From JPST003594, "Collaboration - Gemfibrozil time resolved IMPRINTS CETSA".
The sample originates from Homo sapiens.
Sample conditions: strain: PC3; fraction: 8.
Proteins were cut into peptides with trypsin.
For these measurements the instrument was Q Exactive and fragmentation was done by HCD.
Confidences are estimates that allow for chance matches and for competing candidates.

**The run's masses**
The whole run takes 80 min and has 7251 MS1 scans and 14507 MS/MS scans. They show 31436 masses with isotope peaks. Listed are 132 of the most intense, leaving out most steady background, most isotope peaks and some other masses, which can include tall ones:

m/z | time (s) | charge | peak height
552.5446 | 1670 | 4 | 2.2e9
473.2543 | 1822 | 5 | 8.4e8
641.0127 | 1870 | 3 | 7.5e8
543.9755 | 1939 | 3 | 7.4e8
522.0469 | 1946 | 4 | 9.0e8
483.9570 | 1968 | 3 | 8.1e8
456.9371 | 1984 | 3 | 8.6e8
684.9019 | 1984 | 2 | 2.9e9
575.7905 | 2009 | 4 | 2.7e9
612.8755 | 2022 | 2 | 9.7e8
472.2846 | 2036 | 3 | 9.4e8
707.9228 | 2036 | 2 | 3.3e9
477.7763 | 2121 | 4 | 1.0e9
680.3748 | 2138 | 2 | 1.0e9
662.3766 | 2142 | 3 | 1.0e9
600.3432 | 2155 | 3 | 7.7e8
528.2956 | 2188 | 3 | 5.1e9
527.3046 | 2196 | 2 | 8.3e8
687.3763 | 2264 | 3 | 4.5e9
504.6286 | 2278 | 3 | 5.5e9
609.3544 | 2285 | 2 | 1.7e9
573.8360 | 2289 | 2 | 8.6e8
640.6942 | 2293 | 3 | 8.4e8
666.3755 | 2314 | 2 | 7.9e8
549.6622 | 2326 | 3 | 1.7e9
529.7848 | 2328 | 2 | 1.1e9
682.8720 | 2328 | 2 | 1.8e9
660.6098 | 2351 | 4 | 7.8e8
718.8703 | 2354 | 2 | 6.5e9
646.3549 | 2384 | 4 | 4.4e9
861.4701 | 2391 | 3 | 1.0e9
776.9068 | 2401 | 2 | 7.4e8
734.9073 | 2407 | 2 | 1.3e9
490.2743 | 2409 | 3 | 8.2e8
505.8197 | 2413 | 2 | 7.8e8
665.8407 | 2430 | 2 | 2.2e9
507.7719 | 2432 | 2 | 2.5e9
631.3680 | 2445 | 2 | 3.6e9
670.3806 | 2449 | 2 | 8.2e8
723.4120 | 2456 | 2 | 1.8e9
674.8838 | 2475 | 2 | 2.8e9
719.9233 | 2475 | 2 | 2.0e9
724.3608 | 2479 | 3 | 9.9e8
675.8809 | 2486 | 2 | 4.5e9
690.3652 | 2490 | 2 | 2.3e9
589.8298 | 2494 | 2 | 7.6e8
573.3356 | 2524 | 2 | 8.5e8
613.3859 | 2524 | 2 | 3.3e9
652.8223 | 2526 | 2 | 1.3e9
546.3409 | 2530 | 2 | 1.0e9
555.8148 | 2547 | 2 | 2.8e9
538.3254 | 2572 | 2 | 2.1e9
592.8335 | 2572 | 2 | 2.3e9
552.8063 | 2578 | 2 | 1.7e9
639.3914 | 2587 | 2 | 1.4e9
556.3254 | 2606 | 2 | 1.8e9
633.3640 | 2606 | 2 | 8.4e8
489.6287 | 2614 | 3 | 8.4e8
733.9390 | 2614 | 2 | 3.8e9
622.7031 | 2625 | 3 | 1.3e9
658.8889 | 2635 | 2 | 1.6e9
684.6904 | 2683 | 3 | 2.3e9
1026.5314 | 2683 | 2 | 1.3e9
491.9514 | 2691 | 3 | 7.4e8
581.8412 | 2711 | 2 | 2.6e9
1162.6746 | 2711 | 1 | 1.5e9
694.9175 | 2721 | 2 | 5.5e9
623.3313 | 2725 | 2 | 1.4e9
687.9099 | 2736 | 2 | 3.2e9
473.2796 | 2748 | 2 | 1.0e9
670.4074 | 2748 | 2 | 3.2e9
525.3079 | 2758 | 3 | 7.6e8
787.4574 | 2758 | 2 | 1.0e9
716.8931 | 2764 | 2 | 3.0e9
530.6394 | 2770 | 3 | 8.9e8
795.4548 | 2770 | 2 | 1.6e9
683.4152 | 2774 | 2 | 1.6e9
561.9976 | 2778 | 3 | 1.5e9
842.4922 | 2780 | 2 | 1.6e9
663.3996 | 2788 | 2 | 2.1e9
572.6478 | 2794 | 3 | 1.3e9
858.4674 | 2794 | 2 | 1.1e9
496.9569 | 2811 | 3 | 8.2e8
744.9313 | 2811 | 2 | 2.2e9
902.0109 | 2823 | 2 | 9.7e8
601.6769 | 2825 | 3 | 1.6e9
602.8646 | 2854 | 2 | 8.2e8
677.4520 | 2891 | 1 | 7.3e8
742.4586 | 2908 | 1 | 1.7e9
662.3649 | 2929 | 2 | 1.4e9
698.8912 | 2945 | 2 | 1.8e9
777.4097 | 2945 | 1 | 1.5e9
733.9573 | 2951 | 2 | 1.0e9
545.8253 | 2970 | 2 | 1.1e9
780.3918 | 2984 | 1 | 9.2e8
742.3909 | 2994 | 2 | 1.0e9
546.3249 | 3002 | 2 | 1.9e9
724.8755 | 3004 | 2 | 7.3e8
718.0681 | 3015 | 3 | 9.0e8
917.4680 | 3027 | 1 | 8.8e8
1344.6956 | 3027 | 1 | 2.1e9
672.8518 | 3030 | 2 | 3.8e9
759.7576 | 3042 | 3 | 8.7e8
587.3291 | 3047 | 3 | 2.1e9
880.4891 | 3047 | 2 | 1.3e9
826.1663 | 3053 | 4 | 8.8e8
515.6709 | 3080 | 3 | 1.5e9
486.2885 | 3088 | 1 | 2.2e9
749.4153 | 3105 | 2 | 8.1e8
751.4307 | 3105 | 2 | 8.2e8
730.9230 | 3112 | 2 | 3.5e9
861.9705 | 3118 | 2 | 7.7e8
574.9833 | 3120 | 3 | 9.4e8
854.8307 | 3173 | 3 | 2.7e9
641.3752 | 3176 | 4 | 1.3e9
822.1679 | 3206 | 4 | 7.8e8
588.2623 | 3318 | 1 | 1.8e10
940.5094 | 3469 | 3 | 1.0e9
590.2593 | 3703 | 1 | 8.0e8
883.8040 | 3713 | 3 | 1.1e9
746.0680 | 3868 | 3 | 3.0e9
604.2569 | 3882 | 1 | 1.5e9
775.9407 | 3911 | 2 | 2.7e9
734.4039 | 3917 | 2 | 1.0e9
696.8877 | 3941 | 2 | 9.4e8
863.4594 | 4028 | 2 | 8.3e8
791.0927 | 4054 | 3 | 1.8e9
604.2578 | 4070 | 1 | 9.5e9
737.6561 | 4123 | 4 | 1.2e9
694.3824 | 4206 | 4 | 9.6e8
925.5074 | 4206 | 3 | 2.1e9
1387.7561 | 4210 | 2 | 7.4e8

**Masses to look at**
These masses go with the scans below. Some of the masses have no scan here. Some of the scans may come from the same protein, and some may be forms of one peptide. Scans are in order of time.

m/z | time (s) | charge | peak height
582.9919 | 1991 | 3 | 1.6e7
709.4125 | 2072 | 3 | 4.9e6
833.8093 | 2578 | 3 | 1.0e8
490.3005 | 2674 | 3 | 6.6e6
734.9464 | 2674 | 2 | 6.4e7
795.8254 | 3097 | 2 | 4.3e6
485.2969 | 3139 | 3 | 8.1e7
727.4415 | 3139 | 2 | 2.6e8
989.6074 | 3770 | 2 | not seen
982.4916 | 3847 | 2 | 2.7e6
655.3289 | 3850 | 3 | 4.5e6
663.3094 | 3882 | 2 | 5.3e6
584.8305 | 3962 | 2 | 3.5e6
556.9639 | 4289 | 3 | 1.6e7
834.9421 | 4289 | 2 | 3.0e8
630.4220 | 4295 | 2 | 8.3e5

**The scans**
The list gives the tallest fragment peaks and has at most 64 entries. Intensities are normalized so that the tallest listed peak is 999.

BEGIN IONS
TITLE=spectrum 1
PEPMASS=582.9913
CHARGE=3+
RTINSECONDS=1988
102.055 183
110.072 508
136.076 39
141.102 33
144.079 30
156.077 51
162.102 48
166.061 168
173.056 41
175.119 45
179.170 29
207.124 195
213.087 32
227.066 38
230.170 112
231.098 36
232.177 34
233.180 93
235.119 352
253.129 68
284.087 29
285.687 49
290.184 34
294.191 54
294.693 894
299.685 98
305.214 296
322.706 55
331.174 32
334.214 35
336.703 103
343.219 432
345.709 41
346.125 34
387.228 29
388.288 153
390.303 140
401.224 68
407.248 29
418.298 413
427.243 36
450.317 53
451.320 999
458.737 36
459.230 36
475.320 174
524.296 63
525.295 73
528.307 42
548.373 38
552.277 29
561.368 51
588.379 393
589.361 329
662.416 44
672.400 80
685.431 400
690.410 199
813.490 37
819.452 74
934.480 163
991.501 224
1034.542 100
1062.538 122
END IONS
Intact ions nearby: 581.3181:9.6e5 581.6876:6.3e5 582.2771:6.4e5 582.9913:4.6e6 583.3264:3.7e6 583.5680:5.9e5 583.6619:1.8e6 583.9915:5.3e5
Fragment assignments:
y1+ +K(+304.21)	451.320
y2+ +H	588.379
y2++	294.693
y3+ +P	685.431
y3++	343.219
y5+ +GA	813.490
y5++	407.248
b1+ +(+304.21)-I	418.298
b2+ +G	475.320
b3+ +N	589.361
b4+ +T	690.410
b5+ +E	819.452
b6+ +D	934.480
b7+ +G	991.501
b8+ +A	1062.538
b4-H2O+	672.400
a1+	390.303
a3+	561.368
a4+	662.416
a8+	1034.542
internal DG	173.056
internal PH-CO	207.124
internal TE-H2O	213.087
internal TE	231.098
internal PH	235.119
internal TED	346.125
Imm-E	102.055
Imm-H	110.072
tag ion	305.214
ID: (+304.21)-IGNTEDGAPHK(+304.21) [99%]
From: (E3-independent) E2 ubiquitin-conjugating enzyme (UBE2O, Q9C0C9)

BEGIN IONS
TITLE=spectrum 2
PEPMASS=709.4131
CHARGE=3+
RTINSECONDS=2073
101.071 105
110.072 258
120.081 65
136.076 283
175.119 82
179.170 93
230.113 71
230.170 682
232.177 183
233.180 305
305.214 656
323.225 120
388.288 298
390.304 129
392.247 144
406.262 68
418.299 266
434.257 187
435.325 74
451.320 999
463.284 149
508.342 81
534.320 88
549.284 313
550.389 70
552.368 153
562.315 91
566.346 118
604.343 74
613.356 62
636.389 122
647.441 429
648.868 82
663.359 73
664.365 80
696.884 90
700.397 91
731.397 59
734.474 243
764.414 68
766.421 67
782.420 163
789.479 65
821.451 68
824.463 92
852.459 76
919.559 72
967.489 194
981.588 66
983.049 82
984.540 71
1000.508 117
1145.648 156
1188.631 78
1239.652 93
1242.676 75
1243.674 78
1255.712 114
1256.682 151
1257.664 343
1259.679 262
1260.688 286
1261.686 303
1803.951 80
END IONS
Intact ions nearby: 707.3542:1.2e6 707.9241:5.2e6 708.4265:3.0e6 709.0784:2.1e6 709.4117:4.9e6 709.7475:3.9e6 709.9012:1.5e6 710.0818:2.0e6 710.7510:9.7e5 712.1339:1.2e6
Fragment assignments:
y1+ +K(+304.21)	451.320
y2+ +V	550.389
y3+ +P	647.441
y4+ +S	734.474
y6+ +GQ	919.559
y8+ +PE	1145.648
y9++ +K(+304.21)	789.479
b1+ +(+304.21)-E	434.257
b2+ +D	549.284
b3+ +K(+304.21)	981.588
b5++ +PE	604.343
b7++ +GQ	696.884
b8-H2O++	731.397
a1+	406.262
Imm-Q	101.071
tag ion	305.214
ID: (+304.21)-EDK(+304.21)PEGQSPVK(+304.21) [99%]
From: (E3-independent) E2 ubiquitin-conjugating enzyme (UBE2O, Q9C0C9)

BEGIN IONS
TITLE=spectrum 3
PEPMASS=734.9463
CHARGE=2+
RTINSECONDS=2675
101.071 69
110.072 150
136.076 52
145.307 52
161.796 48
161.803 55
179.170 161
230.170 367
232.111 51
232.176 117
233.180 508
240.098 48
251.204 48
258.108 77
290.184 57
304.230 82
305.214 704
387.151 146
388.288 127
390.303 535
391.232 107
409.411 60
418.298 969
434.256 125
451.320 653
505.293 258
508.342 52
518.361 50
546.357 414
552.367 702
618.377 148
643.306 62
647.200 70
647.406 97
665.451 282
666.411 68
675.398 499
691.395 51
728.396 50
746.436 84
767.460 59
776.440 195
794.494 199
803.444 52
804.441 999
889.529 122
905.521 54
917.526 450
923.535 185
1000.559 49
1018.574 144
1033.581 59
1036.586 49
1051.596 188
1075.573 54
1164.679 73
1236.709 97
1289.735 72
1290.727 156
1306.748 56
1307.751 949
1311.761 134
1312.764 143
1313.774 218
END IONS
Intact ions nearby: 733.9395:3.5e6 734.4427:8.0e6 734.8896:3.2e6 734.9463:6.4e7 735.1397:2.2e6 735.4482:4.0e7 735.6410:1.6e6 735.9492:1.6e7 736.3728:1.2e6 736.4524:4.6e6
Fragment assignments:
y1+ +K(+304.21)	451.320
y2+ +T	552.367
y3+ +I	665.451
y4+ +E	794.494
y5+ +E	923.535
y6+ +Q	1051.596
b1+ +(+304.21)-L	418.298
b2+ +Q	546.357
b3+ +E	675.398
b4+ +E	804.441
b5+ +I	917.526
b6+ +T	1018.574
y5-H2O+	905.521
y6-H2O+	1033.581
b6-H2O+	1000.559
a1+	390.303
a2+	518.361
a3+	647.406
a5+	889.529
internal QE-H2O	240.098
internal QE	258.108
internal QEE	387.151
Imm-Q	101.071
tag ion	305.214
ID: (+304.21)-LQEEITK(+304.21) [95%]
From: Ubiquitin carboxyl-terminal hydrolase 14 (USP14, P54578) (or a close relative)

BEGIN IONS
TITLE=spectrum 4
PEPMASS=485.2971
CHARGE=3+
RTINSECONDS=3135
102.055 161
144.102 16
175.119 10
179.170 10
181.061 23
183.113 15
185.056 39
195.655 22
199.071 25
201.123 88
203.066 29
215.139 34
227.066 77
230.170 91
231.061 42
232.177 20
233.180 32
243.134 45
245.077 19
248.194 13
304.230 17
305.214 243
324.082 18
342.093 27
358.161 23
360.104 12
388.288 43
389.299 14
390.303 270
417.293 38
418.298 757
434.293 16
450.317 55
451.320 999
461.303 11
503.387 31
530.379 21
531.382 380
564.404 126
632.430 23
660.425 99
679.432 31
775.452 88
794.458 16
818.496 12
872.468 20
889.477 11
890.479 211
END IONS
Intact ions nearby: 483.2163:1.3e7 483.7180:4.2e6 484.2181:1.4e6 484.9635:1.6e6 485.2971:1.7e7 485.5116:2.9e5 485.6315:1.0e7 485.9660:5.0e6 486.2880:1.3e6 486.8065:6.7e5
Fragment assignments:
y1+ +K(+304.21)	451.320
y2+ +L	564.404
y3+ +D	679.432
y4+ +D	794.458
b1+ +(+304.21)-I	418.298
b2+ +L	531.382
b3+ +E	660.425
b4+ +D	775.452
b5+ +D	890.479
y1-NH3+	434.293
b5-H2O+	872.468
a1+	390.303
a2+	503.387
a3+	632.430
internal DD-CO	203.066
internal LE-CO	215.139
internal ED-H2O	227.066
internal DD	231.061
internal LE	243.134
internal ED	245.077
internal EDD-H2O	342.093
internal LED	358.161
internal EDD	360.104
Imm-E	102.055
tag ion	305.214
ID: (+304.21)-ILEDDLK(+304.21) [99%]
From: ATP-binding cassette sub-family E member 1 (ABCE1, P61221)

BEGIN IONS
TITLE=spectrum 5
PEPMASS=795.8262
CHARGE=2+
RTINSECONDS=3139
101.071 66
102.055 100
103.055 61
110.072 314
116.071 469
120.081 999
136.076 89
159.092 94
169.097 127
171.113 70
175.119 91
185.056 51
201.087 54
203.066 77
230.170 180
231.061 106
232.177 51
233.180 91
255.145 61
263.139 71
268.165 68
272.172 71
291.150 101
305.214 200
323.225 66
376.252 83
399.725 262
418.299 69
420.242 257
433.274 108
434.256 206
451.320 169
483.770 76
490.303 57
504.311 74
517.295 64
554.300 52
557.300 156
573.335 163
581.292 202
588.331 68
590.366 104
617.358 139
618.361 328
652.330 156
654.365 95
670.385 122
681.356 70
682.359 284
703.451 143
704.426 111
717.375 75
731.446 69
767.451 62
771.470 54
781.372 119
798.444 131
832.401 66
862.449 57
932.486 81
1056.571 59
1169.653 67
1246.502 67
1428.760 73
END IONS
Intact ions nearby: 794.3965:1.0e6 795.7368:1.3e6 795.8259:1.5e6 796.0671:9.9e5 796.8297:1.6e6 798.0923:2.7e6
Fragment assignments:
y1+ +P	116.071
y2+ +F	263.139
b1+ +(+304.21)-E	434.256
b2+ +M(+15.99)	581.292
b3+ +A	652.330
b4+ +E	781.372
b2-CH4SO+	517.295
b3-CH4SO+	588.331
b4-CH4SO+	717.375
b5-CH4SO+	832.401
Imm-E	102.055
Imm-F	120.081
tag ion	305.214
ID: (+304.21)-EM(+15.99)AEDDDDSFP [99%]
From: 26S proteasome non-ATPase regulatory subunit 3 (PSMD3, O43242)

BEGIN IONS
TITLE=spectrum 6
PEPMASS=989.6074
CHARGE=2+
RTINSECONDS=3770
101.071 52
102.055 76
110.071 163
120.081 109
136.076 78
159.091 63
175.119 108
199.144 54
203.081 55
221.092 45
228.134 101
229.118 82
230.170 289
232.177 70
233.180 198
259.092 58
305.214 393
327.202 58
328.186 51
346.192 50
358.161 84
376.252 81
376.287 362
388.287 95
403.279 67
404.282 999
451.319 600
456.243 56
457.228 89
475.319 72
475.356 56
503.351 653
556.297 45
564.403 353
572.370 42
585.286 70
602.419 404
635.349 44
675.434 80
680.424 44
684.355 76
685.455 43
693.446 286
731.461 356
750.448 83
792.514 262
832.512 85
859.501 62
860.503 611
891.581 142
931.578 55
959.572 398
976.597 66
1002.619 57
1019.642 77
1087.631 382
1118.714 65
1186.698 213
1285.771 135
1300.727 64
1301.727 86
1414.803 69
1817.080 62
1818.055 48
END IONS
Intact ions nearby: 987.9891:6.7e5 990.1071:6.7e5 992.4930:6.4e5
Fragment assignments:
y1+ +K(+304.21)	451.319
y2+ +L	564.403
y3+ +E	693.446
y4+ +V	792.514
y5+ +V	891.581
y6+ +Q	1019.642
y7+ +V	1118.714
b1+ +(+304.21)-V	404.282
b2+ +V	503.351
b3+ +V	602.419
b4+ +E	731.461
b5+ +E	860.503
b6+ +V	959.572
b7+ +Q	1087.631
b8+ +V	1186.698
b9+ +V	1285.771
b10+ +E	1414.803
y3-H2O+	675.434
y6-NH3+	1002.619
a1+	376.287
a2+	475.356
a5+	832.512
a6+	931.578
internal VV	199.144
internal VQ	228.134
internal VE	229.118
internal EE	259.092
internal VQV	327.202
internal VVE	328.186
internal VEE	358.161
internal EVQV	456.243
internal VVEE	457.228
Imm-Q	101.071
Imm-E	102.055
tag ion	305.214
ID: (+304.21)-VVVEEVQVVELK(+304.21) [99%]
From: (E3-independent) E2 ubiquitin-conjugating enzyme (UBE2O, Q9C0C9)

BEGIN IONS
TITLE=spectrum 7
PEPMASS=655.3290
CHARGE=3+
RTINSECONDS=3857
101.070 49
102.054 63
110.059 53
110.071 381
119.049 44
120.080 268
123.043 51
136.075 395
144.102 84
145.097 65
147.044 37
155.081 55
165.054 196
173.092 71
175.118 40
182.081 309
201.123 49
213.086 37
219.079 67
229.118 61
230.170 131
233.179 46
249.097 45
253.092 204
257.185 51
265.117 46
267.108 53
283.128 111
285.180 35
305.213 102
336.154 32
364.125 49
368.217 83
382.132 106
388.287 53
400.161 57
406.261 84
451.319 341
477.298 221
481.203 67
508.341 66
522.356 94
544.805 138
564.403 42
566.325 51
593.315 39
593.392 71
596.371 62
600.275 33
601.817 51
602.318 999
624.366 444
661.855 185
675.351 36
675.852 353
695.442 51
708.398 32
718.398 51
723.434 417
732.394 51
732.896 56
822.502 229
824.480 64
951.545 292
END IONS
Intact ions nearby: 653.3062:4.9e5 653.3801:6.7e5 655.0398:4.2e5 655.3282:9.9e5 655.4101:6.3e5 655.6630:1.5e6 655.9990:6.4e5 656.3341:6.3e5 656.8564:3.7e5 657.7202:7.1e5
Fragment assignments:
y1+ +Y	182.081
y2+ +T	283.128
b1+ +(+304.21)-T	406.261
b2+ +A	477.298
b3+ +F	624.366
b4+ +V	723.434
b5+ +V	822.502
b6+ +E	951.545
b7++ +H	544.805
b8++ +D	602.318
b9++ +F	675.852
b10++ +I	732.394
y2-H2O+	265.117
y3-H2O+	336.154
b8-H2O++	593.315
a3+	596.371
a4+	695.442
internal AT-CO	145.097
internal AT-H2O	155.081
internal AT	173.092
internal VE-CO	201.123
internal M(+15.99)A	219.079
internal VE	229.118
internal EH-H2O	249.097
internal HD	253.092
internal EH	267.108
internal EHD-H2O	364.125
internal EHD	382.132
internal HDF	400.161
internal VEHD	481.203
Imm-E	102.054
Imm-H	110.071
Imm-F	120.080
Imm-Y	136.075
tag ion	305.213
b10++ 13C	732.896
ID: (+304.21)-TAFVVEHDFIM(+15.99)ATY [99%]
From: ATP-binding cassette sub-family E member 1 (ABCE1, P61221)

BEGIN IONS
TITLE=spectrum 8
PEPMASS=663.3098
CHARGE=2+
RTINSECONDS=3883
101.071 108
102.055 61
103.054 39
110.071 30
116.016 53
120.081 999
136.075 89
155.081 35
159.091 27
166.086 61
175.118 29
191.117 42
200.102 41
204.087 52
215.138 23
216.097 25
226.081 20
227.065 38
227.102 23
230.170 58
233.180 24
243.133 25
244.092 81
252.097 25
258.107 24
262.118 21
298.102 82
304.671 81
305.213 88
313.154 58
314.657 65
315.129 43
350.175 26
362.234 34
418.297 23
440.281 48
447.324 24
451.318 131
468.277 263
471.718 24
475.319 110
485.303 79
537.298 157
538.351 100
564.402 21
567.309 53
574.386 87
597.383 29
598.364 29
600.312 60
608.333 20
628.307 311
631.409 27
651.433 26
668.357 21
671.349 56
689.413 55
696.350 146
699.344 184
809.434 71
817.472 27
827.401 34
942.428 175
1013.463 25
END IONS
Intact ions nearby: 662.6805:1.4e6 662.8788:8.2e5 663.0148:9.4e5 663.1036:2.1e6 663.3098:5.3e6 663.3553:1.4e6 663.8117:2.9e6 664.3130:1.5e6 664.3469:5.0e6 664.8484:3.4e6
Fragment assignments:
y1+ +F	166.086
y2+ +F	313.154
b1+ +(+304.21)-Y	468.277
b2+ +C(+57.02)	628.307
b3+ +A	699.344
b4+ +Q	827.401
b5+ +D	942.428
b6+ +A	1013.463
a1+	440.281
a2+	600.312
a3+	671.349
internal AQ	200.102
internal QD-CO	216.097
internal QD	244.092
internal AQD	315.129
Imm-Q	101.071
Imm-F	120.081
Imm-Y	136.075
tag ion	305.213
ID: (+304.21)-YC(+57.02)AQDAFF [99%]
From: Delta(3,5)-Delta(2,4)-dienoyl-CoA isomerase, mitochondrial (ECH1, Q13011)

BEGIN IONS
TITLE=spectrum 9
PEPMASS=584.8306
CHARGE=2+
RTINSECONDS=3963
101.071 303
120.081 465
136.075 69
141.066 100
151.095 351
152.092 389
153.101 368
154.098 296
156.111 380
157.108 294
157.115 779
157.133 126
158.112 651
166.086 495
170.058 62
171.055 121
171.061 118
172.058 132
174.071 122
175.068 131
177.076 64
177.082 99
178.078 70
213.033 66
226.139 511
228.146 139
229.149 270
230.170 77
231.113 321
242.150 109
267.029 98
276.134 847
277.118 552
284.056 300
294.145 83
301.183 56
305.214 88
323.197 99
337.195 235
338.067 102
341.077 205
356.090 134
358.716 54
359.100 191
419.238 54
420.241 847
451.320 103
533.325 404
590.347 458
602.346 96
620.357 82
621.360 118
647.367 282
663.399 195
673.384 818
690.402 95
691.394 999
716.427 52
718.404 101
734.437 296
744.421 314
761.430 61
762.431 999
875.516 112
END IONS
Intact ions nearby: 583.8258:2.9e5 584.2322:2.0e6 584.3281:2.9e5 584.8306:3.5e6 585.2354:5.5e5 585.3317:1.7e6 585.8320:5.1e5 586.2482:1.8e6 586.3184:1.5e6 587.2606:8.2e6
Fragment assignments:
y1+ +F	166.086
y2+ +Q	294.145
b1+ +(+304.21)-D	420.241
b2+ +I	533.325
b3+ +G	590.347
b4+ +T	691.394
b5+ +A	762.431
b6+ +I	875.516
y2-H2O+	276.134
y2-NH3+	277.118
b4-H2O+	673.384
b5-H2O+	744.421
a4+	663.399
a5+	734.437
Imm-Q	101.071
Imm-F	120.081
tag ion	305.214
ID: (+304.21)-DIGTAIQF [99%]
From: MAP kinase-activated protein kinase 3 (MAPKAPK3, Q16644)

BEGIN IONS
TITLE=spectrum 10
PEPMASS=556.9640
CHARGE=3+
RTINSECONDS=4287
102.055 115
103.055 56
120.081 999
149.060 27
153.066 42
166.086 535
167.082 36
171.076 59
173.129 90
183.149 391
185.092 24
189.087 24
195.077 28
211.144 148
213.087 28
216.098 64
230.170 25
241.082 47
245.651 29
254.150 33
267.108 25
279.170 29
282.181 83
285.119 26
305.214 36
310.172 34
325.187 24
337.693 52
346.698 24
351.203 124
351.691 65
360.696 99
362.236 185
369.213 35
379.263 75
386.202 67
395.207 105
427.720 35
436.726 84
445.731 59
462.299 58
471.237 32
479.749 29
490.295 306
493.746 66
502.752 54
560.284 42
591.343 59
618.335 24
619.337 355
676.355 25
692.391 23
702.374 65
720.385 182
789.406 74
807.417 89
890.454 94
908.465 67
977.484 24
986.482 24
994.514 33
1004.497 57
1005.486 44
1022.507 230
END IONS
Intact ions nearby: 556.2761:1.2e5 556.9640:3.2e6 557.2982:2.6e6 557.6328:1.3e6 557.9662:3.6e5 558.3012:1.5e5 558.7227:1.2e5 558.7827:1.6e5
Fragment assignments:
y1+ +F	166.086
y2+ +I	279.170
b1+ +(+304.21)-G	362.236
b2+ +Q	490.295
b3+ +E	619.337
b4+ +T	720.385
b5+ +S	807.417
b6+ +T	908.465
b7+ +N	1022.507
b4-H2O+	702.374
b5-H2O+	789.406
b6-H2O+	890.454
b7-H2O+	1004.497
b7-NH3+	1005.486
a2+	462.299
a3+	591.343
a4+	692.391
a7+	994.514
internal TS-H2O	171.076
internal PI-CO	183.149
internal TS	189.087
internal PI	211.144
internal TN	216.098
internal PIA	282.181
internal NPI	325.187
internal PIAS	369.213
Imm-E	102.055
Imm-F	120.081
tag ion	305.214
ID: (+304.21)-GQETSTNPIASIF [99%]
From: Isocitrate dehydrogenase [NADP] cytoplasmic (IDH1, O75874)

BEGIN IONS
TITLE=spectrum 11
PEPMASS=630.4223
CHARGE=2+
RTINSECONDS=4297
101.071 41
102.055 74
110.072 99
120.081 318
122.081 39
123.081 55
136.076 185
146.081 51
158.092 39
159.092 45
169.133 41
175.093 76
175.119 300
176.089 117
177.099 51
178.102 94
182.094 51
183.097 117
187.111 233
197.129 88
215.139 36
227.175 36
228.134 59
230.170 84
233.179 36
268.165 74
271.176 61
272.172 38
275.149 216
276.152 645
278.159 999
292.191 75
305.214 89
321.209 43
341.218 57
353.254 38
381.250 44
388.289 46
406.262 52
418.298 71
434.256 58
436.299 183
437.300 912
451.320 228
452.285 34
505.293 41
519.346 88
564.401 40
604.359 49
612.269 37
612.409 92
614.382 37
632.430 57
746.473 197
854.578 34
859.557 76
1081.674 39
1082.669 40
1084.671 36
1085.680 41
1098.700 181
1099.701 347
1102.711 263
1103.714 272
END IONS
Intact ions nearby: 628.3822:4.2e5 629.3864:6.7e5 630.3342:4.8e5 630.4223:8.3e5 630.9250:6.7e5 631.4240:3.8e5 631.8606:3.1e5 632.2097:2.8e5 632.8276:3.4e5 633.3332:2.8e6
Fragment assignments:
y1+ +R	175.119
y7+	854.578
b1+ +(+304.21)-T	406.262
b2+ +L	519.346
b3+ +L	632.430
b4+ +N	746.473
b5+ +L	859.557
y1-NH3+	158.092
y2-NH3+	271.176
tag ion	305.214
ID: (+304.21)-TLLNLLLR [75%]
From: 26S proteasome non-ATPase regulatory subunit 3 (PSMD3, O43242), if the peptide is right

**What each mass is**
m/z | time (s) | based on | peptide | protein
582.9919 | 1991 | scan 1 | (+304.21)-IGNTEDGAPHK(+304.21) | UBE2O
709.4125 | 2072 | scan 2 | (+304.21)-EDK(+304.21)PEGQSPVK(+304.21) | UBE2O
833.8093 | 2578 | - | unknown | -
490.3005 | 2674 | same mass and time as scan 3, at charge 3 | (+304.21)-LQEEITK(+304.21) | USP14 (or a close relative)
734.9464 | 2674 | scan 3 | (+304.21)-LQEEITK(+304.21) | USP14 (or a close relative)
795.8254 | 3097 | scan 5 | (+304.21)-EM(+15.99)AEDDDDSFP | PSMD3
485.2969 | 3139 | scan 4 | (+304.21)-ILEDDLK(+304.21) | ABCE1
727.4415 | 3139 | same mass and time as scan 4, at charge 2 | (+304.21)-ILEDDLK(+304.21) | ABCE1
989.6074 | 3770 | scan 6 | (+304.21)-VVVEEVQVVELK(+304.21) | UBE2O
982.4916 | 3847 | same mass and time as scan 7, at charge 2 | (+304.21)-TAFVVEHDFIM(+15.99)ATY | ABCE1
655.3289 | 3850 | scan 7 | (+304.21)-TAFVVEHDFIM(+15.99)ATY | ABCE1
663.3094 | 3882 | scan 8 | (+304.21)-YC(+57.02)AQDAFF | ECH1
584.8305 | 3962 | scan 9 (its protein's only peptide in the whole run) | (+304.21)-DIGTAIQF | MAPKAPK3 (rests on one peptide)
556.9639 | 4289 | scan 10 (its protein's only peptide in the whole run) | (+304.21)-GQETSTNPIASIF | IDH1 (rests on one peptide)
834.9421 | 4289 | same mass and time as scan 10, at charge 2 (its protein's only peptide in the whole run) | (+304.21)-GQETSTNPIASIF | IDH1 (rests on one peptide)
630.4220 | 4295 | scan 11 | (+304.21)-TLLNLLLR (uncertain) | PSMD3, if the peptide is right

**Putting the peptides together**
- Scans 1, 2 and 6: 3 peptides of (E3-independent) E2 ubiquitin-conjugating enzyme (UBE2O, Q9C0C9). These scans cover residues 294-305, 662-672 and 889-899 of its 1292 residues.
- Scans 4 and 7: 2 peptides of ATP-binding cassette sub-family E member 1 (ABCE1, P61221). These scans cover residues 159-165 and 514-527 of its 599 residues.